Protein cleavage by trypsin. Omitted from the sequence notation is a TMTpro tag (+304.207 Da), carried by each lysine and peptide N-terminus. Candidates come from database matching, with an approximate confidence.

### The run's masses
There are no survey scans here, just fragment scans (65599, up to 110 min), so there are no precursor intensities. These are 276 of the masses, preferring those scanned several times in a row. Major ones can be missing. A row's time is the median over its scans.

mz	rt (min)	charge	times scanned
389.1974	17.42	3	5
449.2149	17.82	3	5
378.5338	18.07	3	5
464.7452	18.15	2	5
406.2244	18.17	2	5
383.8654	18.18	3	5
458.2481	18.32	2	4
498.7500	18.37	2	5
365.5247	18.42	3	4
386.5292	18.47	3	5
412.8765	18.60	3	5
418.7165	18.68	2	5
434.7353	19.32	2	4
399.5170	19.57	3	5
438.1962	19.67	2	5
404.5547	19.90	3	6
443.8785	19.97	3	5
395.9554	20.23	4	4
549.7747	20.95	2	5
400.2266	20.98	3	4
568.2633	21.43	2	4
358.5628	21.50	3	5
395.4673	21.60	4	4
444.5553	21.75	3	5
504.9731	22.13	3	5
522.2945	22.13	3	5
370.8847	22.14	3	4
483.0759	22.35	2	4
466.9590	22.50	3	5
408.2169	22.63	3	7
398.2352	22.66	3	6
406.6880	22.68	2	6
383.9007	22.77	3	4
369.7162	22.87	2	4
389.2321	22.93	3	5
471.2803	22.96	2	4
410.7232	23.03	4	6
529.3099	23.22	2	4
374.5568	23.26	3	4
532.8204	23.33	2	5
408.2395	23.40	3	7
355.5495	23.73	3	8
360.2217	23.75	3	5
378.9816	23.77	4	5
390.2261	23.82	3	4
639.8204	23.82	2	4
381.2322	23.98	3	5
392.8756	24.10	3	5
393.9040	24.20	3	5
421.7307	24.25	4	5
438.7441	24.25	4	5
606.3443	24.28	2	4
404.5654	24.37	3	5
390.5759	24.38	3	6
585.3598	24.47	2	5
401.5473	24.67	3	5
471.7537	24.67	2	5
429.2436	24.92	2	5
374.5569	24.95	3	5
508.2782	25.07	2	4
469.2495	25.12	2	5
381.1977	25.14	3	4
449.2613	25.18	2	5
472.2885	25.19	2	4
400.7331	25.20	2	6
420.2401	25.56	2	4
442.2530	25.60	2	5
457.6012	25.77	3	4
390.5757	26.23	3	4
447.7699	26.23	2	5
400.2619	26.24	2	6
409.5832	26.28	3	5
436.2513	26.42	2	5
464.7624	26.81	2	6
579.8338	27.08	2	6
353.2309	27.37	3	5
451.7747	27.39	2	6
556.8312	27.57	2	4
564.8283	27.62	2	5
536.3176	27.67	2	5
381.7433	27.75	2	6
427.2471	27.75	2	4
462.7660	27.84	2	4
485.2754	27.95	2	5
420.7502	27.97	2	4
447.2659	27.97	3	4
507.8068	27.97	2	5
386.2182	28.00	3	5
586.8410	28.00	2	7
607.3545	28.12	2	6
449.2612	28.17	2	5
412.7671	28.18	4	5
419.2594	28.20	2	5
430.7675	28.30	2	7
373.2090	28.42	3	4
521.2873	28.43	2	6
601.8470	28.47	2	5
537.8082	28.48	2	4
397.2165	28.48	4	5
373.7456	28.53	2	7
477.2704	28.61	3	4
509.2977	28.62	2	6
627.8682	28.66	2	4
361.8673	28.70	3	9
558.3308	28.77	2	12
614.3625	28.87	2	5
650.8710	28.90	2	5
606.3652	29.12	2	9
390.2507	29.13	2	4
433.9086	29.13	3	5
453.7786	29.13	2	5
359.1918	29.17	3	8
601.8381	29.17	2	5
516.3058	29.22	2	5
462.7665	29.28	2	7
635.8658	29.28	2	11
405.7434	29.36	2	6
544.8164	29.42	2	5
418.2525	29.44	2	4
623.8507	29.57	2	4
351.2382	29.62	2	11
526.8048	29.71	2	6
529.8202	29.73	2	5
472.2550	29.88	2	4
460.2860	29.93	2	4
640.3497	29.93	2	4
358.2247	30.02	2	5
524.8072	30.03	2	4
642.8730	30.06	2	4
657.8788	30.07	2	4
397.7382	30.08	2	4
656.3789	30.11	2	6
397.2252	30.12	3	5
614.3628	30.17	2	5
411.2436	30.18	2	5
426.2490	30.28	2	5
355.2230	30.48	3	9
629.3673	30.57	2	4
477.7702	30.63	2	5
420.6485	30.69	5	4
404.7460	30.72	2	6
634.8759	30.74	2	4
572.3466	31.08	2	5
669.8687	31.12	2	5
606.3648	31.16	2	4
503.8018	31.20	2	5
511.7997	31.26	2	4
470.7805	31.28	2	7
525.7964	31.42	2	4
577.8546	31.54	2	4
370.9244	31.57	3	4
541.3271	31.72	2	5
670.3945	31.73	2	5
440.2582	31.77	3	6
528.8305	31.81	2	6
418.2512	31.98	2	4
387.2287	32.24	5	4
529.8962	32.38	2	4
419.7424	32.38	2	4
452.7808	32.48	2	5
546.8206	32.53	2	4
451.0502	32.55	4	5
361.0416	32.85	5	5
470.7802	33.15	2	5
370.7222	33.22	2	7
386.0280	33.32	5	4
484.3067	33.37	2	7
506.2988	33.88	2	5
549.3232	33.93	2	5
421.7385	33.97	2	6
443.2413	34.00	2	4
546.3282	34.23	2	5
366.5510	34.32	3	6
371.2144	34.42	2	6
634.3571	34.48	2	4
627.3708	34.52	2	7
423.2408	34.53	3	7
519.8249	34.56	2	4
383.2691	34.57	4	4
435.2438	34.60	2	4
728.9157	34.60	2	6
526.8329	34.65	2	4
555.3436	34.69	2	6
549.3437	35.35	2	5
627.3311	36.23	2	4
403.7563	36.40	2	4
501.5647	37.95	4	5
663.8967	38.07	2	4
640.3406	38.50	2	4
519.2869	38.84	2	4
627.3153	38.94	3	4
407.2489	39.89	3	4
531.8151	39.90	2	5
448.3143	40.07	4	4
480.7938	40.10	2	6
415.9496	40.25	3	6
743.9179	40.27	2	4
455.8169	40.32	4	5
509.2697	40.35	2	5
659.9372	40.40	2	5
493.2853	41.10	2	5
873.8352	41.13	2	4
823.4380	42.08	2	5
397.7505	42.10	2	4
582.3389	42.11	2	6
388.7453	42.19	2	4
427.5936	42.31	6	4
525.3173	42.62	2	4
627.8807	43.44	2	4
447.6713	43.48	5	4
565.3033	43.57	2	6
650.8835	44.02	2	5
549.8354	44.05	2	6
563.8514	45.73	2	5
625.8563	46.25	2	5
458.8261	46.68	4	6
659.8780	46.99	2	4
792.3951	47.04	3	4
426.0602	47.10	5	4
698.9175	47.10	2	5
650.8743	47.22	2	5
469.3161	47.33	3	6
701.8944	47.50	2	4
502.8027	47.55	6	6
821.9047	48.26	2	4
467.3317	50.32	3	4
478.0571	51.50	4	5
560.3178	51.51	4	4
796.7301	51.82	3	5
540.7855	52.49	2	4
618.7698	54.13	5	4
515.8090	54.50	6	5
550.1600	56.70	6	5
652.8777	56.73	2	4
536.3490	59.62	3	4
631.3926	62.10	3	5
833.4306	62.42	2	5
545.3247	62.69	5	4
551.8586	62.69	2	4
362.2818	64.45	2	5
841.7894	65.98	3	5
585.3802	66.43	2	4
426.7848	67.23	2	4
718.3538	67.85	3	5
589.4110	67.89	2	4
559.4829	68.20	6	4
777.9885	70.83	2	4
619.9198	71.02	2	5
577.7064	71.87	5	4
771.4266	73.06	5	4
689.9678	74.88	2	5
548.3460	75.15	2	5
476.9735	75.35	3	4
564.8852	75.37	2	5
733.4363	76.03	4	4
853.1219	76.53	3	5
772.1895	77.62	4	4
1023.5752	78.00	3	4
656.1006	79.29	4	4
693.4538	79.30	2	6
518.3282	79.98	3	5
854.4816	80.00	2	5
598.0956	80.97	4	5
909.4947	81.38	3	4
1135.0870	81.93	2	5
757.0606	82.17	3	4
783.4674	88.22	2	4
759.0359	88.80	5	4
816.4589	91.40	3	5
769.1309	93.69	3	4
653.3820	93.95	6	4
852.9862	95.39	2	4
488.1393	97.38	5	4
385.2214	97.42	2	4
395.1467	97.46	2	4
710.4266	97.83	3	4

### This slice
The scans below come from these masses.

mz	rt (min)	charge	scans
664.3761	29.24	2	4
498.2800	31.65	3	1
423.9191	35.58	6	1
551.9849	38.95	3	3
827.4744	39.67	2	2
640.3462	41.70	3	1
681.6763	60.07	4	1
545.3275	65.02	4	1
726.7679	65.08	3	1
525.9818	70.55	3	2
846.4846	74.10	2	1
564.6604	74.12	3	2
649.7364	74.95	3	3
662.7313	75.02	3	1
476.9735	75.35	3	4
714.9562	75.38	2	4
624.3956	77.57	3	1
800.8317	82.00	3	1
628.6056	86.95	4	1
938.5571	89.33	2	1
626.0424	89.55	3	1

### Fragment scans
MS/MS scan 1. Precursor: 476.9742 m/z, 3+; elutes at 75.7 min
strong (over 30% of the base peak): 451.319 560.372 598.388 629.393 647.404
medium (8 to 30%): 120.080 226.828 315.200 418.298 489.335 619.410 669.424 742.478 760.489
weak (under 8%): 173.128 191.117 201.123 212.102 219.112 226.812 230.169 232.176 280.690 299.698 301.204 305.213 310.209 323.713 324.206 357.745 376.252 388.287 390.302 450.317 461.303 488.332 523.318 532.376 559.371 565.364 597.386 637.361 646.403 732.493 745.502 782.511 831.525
Ranking:
1) LAASIAFK | near certain
Fragment matches: 647.404 -> b4, 451.319 -> y1, 629.393 -> b4-H2O, 598.388 -> y2, 560.372 -> b3, 669.424 -> y3, 489.335 -> b2, 120.080 -> imm F, 418.298 -> b1, 760.489 -> b5, 619.410 -> a4, 742.478 -> b5-H2O, 299.698 -> y2^2, 831.525 -> b6, 191.117 -> AF-CO internal, 305.213 -> intact tag, 390.302 -> a1, 732.493 -> a5, 532.376 -> a3, 173.128 -> SI-CO internal, 219.112 -> AF internal, 201.123 -> SI internal, 782.511 -> y4

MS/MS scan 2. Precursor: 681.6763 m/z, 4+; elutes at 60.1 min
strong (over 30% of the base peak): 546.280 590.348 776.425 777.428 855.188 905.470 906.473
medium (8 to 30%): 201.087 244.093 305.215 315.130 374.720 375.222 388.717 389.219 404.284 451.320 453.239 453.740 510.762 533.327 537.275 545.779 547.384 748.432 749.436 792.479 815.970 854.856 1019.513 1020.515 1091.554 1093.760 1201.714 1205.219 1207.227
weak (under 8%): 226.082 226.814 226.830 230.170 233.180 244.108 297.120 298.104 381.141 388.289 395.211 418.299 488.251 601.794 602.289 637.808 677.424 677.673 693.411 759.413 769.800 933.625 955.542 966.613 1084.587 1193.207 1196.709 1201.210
Ranking:
1) LSTSVYENKPLKK | very likely
Fragment matches: 547.384 -> y4^2, 815.970 -> b9^2, 1093.760 -> y4, 451.320 -> y1, 305.215 -> intact tag, 792.479 -> b5, 418.299 -> b1, 693.411 -> b4, 955.542 -> b6, 677.673 -> parent-NH3^4 isotope, 1084.587 -> b7, 677.424 -> parent-NH3^4, 966.613 -> y8^2

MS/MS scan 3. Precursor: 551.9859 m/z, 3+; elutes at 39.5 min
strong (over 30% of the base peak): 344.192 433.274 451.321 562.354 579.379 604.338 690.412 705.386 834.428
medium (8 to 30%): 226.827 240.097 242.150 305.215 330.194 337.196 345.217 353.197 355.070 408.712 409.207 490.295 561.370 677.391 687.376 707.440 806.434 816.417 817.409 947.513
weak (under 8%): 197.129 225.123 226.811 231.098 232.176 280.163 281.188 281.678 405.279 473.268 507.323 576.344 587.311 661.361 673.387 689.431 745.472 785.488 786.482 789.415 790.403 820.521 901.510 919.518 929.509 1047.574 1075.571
Ranking:
1) QGNTELQQK | near certain
Fragment matches: 834.428 -> b5, 451.321 -> y1, 579.379 -> y2, 604.338 -> b3, 705.386 -> b4, 433.274 -> b1, 562.354 -> y2-NH3, 690.412 -> y3-NH3, 707.440 -> y3, 687.376 -> b4-H2O, 490.295 -> b2, 806.434 -> a5, 947.513 -> b6, 305.215 -> intact tag, 242.150 -> LQ internal, 561.370 -> y2-H2O, 816.417 -> b5-H2O, 817.409 -> b5-NH3, 677.391 -> a4, 820.521 -> y4, 576.344 -> a3, 281.678 -> y2-NH3^2, 689.431 -> y3-H2O, 473.268 -> b2-NH3, 405.279 -> a1, 231.098 -> TE internal, 919.518 -> a6, 1075.571 -> b7, 587.311 -> b3-NH3, 929.509 -> b6-H2O, 1047.574 -> a7

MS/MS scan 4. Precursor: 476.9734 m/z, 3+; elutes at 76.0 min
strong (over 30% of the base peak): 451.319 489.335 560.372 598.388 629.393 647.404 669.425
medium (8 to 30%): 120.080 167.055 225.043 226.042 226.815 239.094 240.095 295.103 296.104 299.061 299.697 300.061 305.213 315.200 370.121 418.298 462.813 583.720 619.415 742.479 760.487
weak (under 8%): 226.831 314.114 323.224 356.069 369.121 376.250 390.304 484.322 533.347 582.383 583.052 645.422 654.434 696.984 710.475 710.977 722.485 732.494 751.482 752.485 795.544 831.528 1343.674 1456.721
The same precursor as scan 1 and at about the same time. Shared peaks include that scan's b3, b4, b5, b6, y1, y2, y2^2 and y3.
Ranking:
1) LAASIAFK | near certain
Fragment matches: 647.404 -> b4, 451.319 -> y1, 629.393 -> b4-H2O, 598.388 -> y2, 560.372 -> b3, 489.335 -> b2, 669.425 -> y3, 120.080 -> imm F, 418.298 -> b1, 760.487 -> b5, 305.213 -> intact tag, 742.479 -> b5-H2O, 299.697 -> y2^2, 390.304 -> a1, 831.528 -> b6, 732.494 -> a5

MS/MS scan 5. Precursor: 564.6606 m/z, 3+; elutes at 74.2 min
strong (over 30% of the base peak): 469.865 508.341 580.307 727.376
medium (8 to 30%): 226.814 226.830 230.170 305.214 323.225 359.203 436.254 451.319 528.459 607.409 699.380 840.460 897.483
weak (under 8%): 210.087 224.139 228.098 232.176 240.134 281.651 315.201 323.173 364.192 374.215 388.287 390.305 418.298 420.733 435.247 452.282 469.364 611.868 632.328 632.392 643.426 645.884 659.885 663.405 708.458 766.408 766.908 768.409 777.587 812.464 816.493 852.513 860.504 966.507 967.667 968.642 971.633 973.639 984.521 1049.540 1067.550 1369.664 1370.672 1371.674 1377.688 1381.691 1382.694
Ranking:
1) MSGFLGSTVGK | near certain
Fragment matches: 508.341 -> y2, 727.376 -> b4, 580.307 -> b3, 451.319 -> y1, 607.409 -> y3, 699.380 -> a4, 840.460 -> b5, 305.214 -> intact tag, 436.254 -> b1, 897.483 -> b6, 1067.550 -> b8-H2O, 966.507 -> b7-H2O, 708.458 -> y4, 812.464 -> a5, 852.513 -> y6, 984.521 -> b7

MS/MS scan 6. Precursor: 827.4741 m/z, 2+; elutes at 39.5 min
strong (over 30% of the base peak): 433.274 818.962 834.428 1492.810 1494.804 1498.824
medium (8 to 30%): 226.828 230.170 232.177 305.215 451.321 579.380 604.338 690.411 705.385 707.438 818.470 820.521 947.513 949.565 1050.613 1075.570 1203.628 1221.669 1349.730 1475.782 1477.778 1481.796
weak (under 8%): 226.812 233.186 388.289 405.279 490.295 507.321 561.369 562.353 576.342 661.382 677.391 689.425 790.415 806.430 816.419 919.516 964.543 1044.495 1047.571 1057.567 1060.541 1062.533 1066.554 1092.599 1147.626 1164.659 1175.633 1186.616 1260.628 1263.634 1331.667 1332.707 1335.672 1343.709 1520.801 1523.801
Same neutral mass as scan 3, in a different charge state and at about the same time. The peaks in common include that scan's b4, b5, b6, b7, y1, y2, y3 and y4.
Ranking:
1) QGNTELQQK | near certain
Fragment matches: 834.428 -> b5, 818.962 -> parent-NH3^2, 433.274 -> b1, 947.513 -> b6, 451.321 -> y1, 1075.570 -> b7, 579.380 -> y2, 1221.669 -> y8, 820.521 -> y4, 707.438 -> y3, 1203.628 -> b8, 705.385 -> b4, 604.338 -> b3, 305.215 -> intact tag, 690.411 -> y3-NH3, 1050.613 -> y6, 818.470 -> parent-H2O^2, 949.565 -> y5, 562.353 -> y2-NH3, 806.430 -> a5, 405.279 -> a1, 490.295 -> b2, 919.516 -> a6, 1164.659 -> y7, 1047.571 -> a7, 576.342 -> a3, 561.369 -> y2-H2O, 677.391 -> a4, 689.425 -> y3-H2O, 816.419 -> b5-H2O, 1175.633 -> a8, 1057.567 -> b7-H2O, 1147.626 -> y7-NH3

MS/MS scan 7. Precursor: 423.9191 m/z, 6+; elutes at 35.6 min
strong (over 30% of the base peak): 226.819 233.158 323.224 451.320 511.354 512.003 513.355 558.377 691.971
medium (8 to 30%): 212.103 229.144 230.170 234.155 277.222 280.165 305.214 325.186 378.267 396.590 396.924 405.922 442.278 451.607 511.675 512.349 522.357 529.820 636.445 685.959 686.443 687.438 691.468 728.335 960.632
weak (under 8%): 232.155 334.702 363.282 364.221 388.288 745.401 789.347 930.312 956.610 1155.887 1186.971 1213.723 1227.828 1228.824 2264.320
Ranking: no peptide assigned

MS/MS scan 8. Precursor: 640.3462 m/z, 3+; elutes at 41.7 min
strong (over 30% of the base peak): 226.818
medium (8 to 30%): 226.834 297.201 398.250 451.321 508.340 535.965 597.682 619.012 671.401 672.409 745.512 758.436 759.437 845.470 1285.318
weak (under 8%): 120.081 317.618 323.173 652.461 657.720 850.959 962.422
Ranking: not identified

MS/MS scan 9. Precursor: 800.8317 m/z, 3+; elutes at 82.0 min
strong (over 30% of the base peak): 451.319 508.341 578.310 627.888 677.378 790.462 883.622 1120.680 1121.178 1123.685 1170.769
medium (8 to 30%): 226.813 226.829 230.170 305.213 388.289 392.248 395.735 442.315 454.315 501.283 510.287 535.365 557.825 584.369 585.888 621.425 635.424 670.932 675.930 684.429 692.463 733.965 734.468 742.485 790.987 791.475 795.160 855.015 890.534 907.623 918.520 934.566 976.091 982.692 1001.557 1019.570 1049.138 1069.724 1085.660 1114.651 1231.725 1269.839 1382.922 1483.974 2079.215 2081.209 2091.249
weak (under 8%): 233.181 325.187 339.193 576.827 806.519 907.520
Ranking:
1) KGLPYSIVNQALGK | near certain
Fragment matches: 451.319 -> y1, 508.341 -> y2, 627.888 -> b6^2, 621.425 -> y3, 454.315 -> b3^2, 684.429 -> b7^2, 692.463 -> y4, 305.213 -> intact tag, 734.468 -> b8^2 isotope, 934.566 -> y6, 795.160 -> parent-NH3^3, 907.623 -> b3, 584.369 -> b5^2, 855.015 -> b10^2, 733.965 -> b8^2, 790.987 -> b9^2, 890.534 -> b11^2

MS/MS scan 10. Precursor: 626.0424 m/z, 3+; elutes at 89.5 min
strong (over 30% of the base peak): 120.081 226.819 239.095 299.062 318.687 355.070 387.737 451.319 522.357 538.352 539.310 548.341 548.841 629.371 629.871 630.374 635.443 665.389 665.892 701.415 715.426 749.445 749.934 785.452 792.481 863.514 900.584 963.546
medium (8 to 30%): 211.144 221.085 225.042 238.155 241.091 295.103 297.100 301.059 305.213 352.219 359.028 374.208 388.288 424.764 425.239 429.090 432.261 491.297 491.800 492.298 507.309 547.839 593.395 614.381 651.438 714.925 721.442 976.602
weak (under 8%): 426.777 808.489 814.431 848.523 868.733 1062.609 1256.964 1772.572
Ranking:
1) SFPIVDVLSYK | near certain
Fragment matches: 451.319 -> y1, 749.445 -> b4, 539.310 -> b2, 963.546 -> b6, 701.415 -> y3, 120.081 -> imm F, 614.381 -> y2, 305.213 -> intact tag, 848.523 -> b5, 1062.609 -> b7

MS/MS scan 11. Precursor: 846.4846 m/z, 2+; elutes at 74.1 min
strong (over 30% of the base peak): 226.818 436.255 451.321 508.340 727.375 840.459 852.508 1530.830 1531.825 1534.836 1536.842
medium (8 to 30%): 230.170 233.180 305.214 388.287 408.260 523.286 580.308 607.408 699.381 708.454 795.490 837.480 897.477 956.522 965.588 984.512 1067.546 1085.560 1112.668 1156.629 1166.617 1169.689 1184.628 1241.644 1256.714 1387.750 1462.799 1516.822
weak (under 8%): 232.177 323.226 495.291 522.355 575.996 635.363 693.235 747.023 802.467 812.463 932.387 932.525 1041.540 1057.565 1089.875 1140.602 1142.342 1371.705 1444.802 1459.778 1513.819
Same neutral mass as scan 5, in a different charge state and at about the same time. Recurring here: scan 5's b5, b6, b7, y1, y2, y3, y4 and y6.
Ranking:
1) MSGFLGSTVGK | near certain
Fragment matches: 508.340 -> y2, 727.375 -> b4, 852.508 -> y6, 840.459 -> b5, 436.255 -> b1, 451.321 -> y1, 1085.560 -> b8, 305.214 -> intact tag, 699.381 -> a4, 1184.628 -> b9, 607.408 -> y3, 1067.546 -> b8-H2O, 523.286 -> b2, 1256.714 -> y10, 580.308 -> b3, 897.477 -> b6, 708.454 -> y4, 965.588 -> y7, 837.480 -> parent-H2O^2, 408.260 -> a1, 984.512 -> b7, 795.490 -> y5, 1166.617 -> b9-H2O, 1169.689 -> y9, 1241.644 -> b10, 956.522 -> a7, 1112.668 -> y8, 1156.629 -> a9, 812.463 -> a5, 495.291 -> a2, 1057.565 -> a8

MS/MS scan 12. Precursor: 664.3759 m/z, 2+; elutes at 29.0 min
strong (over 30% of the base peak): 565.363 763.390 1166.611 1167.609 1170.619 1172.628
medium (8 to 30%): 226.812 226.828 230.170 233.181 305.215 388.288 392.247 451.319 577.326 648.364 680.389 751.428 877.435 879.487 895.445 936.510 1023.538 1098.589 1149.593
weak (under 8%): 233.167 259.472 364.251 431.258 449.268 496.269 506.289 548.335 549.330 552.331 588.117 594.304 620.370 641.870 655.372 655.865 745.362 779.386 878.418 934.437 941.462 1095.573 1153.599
Ranking:
1) SGGAADNK | near certain
Fragment matches: 565.363 -> y2, 763.390 -> b6, 577.326 -> b4, 392.247 -> b1, 877.435 -> b7, 936.510 -> y7, 305.215 -> intact tag, 648.364 -> b5, 751.428 -> y4, 451.319 -> y1, 680.389 -> y3, 879.487 -> y6, 506.289 -> b3, 655.372 -> parent-H2O^2, 655.865 -> parent-NH3^2, 549.330 -> a4, 449.268 -> b2, 620.370 -> a5, 364.251 -> a1, 548.335 -> y2-NH3, 431.258 -> b2-H2O

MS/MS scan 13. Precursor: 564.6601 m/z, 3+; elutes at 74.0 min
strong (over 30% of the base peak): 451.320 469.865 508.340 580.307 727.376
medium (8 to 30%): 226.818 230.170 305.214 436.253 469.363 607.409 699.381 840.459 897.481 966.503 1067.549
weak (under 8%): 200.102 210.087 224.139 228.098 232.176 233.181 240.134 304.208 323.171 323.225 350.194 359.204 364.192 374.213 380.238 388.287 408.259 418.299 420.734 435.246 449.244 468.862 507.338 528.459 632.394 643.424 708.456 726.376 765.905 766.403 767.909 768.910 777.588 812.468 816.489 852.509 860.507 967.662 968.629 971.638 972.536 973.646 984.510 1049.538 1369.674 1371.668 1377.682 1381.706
Same precursor as scan 5 and at about the same time. Recurring here: that scan's b5, b6, b7, y1, y2, y3, y4 and y6.
Ranking:
1) MSGFLGSTVGK | near certain
Fragment matches: 508.340 -> y2, 727.376 -> b4, 451.320 -> y1, 580.307 -> b3, 607.409 -> y3, 840.459 -> b5, 699.381 -> a4, 897.481 -> b6, 436.253 -> b1, 1067.549 -> b8-H2O, 305.214 -> intact tag, 966.503 -> b7-H2O, 708.456 -> y4, 812.468 -> a5, 984.510 -> b7, 852.509 -> y6, 408.259 -> a1, 304.208 -> y3^2

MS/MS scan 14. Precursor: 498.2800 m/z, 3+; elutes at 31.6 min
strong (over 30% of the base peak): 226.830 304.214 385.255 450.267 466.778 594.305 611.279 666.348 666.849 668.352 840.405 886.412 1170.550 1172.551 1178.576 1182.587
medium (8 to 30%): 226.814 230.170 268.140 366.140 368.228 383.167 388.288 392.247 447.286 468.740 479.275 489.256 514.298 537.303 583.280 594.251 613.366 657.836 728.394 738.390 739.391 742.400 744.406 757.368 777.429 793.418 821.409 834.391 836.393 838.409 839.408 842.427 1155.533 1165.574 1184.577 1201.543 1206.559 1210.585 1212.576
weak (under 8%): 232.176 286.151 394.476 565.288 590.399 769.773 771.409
Ranking:
1) SSDYEKR | toss-up
Fragment matches: 450.267 -> y4^2, 594.305 -> b3, 304.214 -> y2^2, 886.412 -> b5, 757.368 -> b4, 479.275 -> b2, 392.247 -> b1, 590.399 -> y2-NH3

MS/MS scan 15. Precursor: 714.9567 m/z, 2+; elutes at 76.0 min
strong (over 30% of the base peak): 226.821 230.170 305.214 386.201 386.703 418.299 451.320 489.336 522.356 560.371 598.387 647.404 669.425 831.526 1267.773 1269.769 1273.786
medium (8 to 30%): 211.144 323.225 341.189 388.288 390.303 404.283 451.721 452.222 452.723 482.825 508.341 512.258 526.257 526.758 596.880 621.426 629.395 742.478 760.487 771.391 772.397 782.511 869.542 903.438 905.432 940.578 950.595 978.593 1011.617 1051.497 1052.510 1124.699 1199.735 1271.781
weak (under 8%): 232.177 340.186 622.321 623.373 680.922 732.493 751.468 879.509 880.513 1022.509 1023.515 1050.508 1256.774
The same neutral mass as scan 4, in a different charge state and at about the same time. Recurring here: scan 4's b2, b3, b4, b5, b6, y1, y2 and y3.
Ranking:
1) LAASIAFK | near certain
Fragment matches: 451.320 -> y1, 669.425 -> y3, 418.299 -> b1, 831.526 -> b6, 647.404 -> b4, 560.371 -> b3, 489.336 -> b2, 598.387 -> y2, 305.214 -> intact tag, 760.487 -> b5, 1011.617 -> y7, 869.542 -> y5, 940.578 -> y6, 390.303 -> a1, 978.593 -> b7, 782.511 -> y4, 742.478 -> b5-H2O, 950.595 -> a7, 629.395 -> b4-H2O, 732.493 -> a5

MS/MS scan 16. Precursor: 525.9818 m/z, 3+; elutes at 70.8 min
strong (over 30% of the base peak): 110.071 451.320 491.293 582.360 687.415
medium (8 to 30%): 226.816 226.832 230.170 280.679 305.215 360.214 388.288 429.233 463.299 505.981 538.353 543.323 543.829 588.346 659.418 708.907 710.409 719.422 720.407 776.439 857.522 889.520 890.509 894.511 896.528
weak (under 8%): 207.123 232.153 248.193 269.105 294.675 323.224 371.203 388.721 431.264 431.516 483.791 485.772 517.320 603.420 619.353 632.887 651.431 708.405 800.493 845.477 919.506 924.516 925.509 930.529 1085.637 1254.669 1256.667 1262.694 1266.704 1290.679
Ranking:
1) WPVIGHMK | near certain
Fragment matches: 491.293 -> b1, 582.360 -> y2, 451.320 -> y1, 110.071 -> imm H, 687.415 -> b3, 463.299 -> a1, 776.439 -> y4, 305.215 -> intact tag, 857.522 -> b5, 360.214 -> y3^2, 659.418 -> a3, 719.422 -> y3, 588.346 -> b2, 889.520 -> y5, 543.323 -> y7^2, 800.493 -> b4, 388.721 -> y4^2, 269.105 -> HM internal, 1085.637 -> y7

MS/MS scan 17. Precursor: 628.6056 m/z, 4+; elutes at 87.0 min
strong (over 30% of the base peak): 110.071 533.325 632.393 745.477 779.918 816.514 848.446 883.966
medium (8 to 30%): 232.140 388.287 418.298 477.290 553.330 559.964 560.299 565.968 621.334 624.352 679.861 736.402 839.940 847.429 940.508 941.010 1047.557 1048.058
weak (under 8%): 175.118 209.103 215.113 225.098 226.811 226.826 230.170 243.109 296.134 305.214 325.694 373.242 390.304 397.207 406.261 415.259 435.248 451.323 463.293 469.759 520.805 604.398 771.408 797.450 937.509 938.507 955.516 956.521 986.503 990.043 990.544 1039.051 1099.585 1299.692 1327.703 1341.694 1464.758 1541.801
Ranking:
1) IDVLAHSLNQLRPELFEGR | near certain
Fragment matches: 779.918 -> y13^2, 632.393 -> b3, 533.325 -> b2, 848.446 -> y14^2, 883.966 -> y15^2, 816.514 -> b5, 110.071 -> imm H, 745.477 -> b4, 736.402 -> y12^2, 232.140 -> y2, 847.429 -> y7, 565.968 -> y14^3, 1048.058 -> y18^2 isotope, 941.010 -> y16^2 isotope, 679.861 -> y11^2, 418.298 -> b1, 940.508 -> y16^2, 1047.557 -> y18^2, 839.940 -> y14-NH3^2, 621.334 -> y5, 624.352 -> parent-NH3^4, 477.290 -> b6^2, 305.214 -> intact tag, 520.805 -> b7^2, 604.398 -> a3, 990.544 -> y17^2 isotope, 209.103 -> AH internal, 771.408 -> y13-NH3^2, 225.098 -> HS internal, 986.503 -> y8-NH3, 175.118 -> y1, 990.043 -> y17^2, 1099.585 -> y9-NH3, 215.113 -> y2-NH3, 390.304 -> a1, 296.134 -> AHS internal, 1541.801 -> y13-NH3, 1341.694 -> y11-NH3, 1039.051 -> y18-NH3^2, 243.109 -> NQ internal

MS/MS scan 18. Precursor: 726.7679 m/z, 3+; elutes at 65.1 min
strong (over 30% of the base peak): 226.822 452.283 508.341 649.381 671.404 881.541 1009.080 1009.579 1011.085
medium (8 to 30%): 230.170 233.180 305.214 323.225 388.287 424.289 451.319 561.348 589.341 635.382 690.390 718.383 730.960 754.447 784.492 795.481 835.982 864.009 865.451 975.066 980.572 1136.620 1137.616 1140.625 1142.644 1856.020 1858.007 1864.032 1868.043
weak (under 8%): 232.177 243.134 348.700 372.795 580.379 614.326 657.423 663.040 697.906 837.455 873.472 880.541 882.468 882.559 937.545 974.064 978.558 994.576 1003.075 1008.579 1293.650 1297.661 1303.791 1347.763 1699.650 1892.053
Ranking:
1) FHEFKPLYGK | near certain
Fragment matches: 881.541 -> y5, 649.381 -> b5^2, 508.341 -> y2, 452.283 -> b1, 671.404 -> y3, 718.383 -> b3, 305.214 -> intact tag, 451.319 -> y1, 865.451 -> b4, 864.009 -> y9^2, 589.341 -> b2, 754.447 -> b7^2, 424.289 -> a1, 795.481 -> y8^2, 730.960 -> y7^2, 690.390 -> a3, 784.492 -> y4, 561.348 -> a2, 835.982 -> b8^2, 657.423 -> y6^2, 697.906 -> b6^2, 837.455 -> a4, 580.379 -> FK internal

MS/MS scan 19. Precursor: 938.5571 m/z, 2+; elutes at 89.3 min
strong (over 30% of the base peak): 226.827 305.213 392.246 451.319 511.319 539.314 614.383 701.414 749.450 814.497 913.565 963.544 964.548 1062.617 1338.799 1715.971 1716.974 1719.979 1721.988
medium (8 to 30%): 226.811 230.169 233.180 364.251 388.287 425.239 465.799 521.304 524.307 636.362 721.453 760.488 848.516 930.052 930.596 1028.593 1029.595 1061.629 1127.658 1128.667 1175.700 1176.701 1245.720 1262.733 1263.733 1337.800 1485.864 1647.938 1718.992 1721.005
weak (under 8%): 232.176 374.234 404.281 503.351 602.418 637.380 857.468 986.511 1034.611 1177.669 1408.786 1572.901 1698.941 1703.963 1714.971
Same neutral mass as scan 10, at another charge and at about the same time. The peaks in common include scan 10's b2, b4, b5, b6, b7, y1, y2 and y3.
Ranking:
1) SFPIVDVLSYK | near certain
Fragment matches: 539.314 -> b2, 392.246 -> b1, 451.319 -> y1, 701.414 -> y3, 964.548 -> b6 isotope, 963.544 -> b6, 749.450 -> b4, 614.383 -> y2, 511.319 -> a2, 814.497 -> y4, 1062.617 -> b7, 913.565 -> y5, 305.213 -> intact tag, 848.516 -> b5, 1176.701 -> b8 isotope, 1029.595 -> y6 isotope, 1028.593 -> y6, 1337.800 -> y9, 1175.700 -> b8, 521.304 -> b2-H2O, 425.239 -> PIVD internal, 721.453 -> a4, 1127.658 -> y7, 1263.733 -> b9 isotope, 364.251 -> a1, 524.307 -> PIVDV internal, 1262.733 -> b9, 636.362 -> b3

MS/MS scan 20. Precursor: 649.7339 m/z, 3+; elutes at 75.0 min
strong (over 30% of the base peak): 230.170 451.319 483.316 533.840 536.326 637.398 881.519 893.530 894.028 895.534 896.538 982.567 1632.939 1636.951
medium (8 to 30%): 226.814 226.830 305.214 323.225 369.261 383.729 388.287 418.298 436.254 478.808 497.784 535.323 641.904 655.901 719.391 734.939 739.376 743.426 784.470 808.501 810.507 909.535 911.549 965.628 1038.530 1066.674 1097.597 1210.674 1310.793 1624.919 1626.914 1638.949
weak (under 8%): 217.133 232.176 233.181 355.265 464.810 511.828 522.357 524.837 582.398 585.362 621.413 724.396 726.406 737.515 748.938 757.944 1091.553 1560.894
Ranking:
1) KLDTPFWK | near certain
Fragment matches: 483.316 -> b3^2, 451.319 -> y1, 881.519 -> y4, 637.398 -> y2, 533.840 -> b4^2, 982.567 -> y5, 655.901 -> b6^2, 305.214 -> intact tag, 965.628 -> b3, 784.470 -> y3, 1210.674 -> y7, 369.261 -> b1^2, 1066.674 -> b4, 1097.597 -> y6, 1310.793 -> b6, 737.515 -> b1, 748.938 -> b7^2, 524.837 -> b4-H2O^2

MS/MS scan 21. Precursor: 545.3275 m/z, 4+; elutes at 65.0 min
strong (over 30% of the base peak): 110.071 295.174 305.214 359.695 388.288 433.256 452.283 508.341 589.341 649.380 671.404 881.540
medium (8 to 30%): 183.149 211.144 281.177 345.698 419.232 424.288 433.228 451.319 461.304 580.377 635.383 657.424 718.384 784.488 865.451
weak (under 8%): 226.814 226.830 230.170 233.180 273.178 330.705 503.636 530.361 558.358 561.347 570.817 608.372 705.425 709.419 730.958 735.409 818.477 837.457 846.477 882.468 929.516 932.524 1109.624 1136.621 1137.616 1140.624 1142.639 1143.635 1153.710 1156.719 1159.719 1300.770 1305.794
Same neutral mass as scan 18, in a different charge state and at about the same time. The peaks in common include that scan's b5^2, y1, y2, y3, y4, y5, y6^2 and y7^2.
Ranking:
1) FHEFKPLYGK | near certain
Fragment matches: 359.695 -> b3^2, 452.283 -> b1, 671.404 -> y3, 508.341 -> y2, 295.174 -> b2^2, 305.214 -> intact tag, 433.256 -> b5^3, 649.380 -> b5^2, 881.540 -> y5, 589.341 -> b2, 110.071 -> imm H, 183.149 -> PL-CO internal, 718.384 -> b3, 784.488 -> y4, 451.319 -> y1, 433.228 -> b4^2, 211.144 -> PL internal, 424.288 -> a1, 657.424 -> y6^2, 865.451 -> b4, 580.377 -> FK internal, 709.419 -> EFK internal, 561.347 -> a2, 730.958 -> y7^2, 530.361 -> KP internal, 837.457 -> a4, 846.477 -> HEFK internal

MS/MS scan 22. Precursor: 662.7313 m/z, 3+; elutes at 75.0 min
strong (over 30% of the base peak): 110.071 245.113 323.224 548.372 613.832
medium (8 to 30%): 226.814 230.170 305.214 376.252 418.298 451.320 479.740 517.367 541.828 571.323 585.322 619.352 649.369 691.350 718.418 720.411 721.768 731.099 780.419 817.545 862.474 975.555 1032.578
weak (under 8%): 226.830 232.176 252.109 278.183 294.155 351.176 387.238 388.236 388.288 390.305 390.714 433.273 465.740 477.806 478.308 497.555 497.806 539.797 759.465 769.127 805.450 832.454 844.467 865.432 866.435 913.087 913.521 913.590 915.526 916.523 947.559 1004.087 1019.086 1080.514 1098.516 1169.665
Ranking:
1) AGWVSGLGHGVLPK | near certain
Fragment matches: 548.372 -> y2, 613.832 -> b10^2, 110.071 -> imm H, 1032.578 -> b8, 451.320 -> y1, 817.545 -> y5, 862.474 -> b6, 619.352 -> b3, 585.322 -> b9^2, 975.555 -> b7, 305.214 -> intact tag, 718.418 -> b4, 376.252 -> b1, 497.806 -> y7-NH3^2, 947.559 -> a7, 805.450 -> b5, 252.109 -> GHG internal, 433.273 -> b2, 478.308 -> y6^2 isotope, 477.806 -> y6^2, 294.155 -> HGV internal, 351.176 -> GHGV internal, 844.467 -> b6-H2O

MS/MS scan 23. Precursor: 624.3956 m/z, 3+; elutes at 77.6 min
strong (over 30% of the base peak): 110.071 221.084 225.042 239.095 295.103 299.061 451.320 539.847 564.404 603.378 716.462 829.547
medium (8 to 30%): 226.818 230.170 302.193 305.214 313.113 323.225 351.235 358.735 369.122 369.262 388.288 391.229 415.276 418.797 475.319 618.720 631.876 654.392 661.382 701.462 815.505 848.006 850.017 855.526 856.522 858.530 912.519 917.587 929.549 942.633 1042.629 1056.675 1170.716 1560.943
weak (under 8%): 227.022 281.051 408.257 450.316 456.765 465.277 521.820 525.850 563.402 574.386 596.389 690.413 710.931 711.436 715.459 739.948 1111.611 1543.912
Ranking:
1) GLQLLINNHLK | near certain
Fragment matches: 716.462 -> b4, 451.320 -> y1, 564.404 -> y2, 603.378 -> b3, 829.547 -> b5, 110.071 -> imm H, 618.720 -> parent-NH3^3, 351.235 -> y3^2, 942.633 -> b6, 701.462 -> y3, 305.214 -> intact tag, 929.549 -> y5, 475.319 -> b2, 1170.716 -> b8, 815.505 -> y4, 1056.675 -> b7, 654.392 -> b9^2, 1042.629 -> y6, 912.519 -> y5-NH3, 465.277 -> y5^2, 690.413 -> y9-NH3^2, 408.257 -> y4^2, 456.765 -> y5-NH3^2, 711.436 -> b10^2 isotope, 521.820 -> y6^2, 710.931 -> b10^2

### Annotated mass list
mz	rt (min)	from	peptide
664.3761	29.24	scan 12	SGGAADNK
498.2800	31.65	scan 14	SSDYEKR (uncertain)
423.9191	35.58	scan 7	unassigned
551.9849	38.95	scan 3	QGNTELQQK
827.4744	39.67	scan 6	QGNTELQQK
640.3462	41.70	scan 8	unassigned
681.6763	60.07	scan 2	LSTSVYENKPLKK
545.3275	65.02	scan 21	FHEFKPLYGK
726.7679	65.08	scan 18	FHEFKPLYGK
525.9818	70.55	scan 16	WPVIGHMK
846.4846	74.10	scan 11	MSGFLGSTVGK
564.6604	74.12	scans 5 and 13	MSGFLGSTVGK
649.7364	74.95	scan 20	KLDTPFWK
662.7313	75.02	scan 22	AGWVSGLGHGVLPK
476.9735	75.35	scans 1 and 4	LAASIAFK
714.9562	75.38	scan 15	LAASIAFK
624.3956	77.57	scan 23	GLQLLINNHLK
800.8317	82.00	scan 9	KGLPYSIVNQALGK
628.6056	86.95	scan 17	IDVLAHSLNQLRPELFEGR
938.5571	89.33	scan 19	SFPIVDVLSYK
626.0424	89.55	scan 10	SFPIVDVLSYK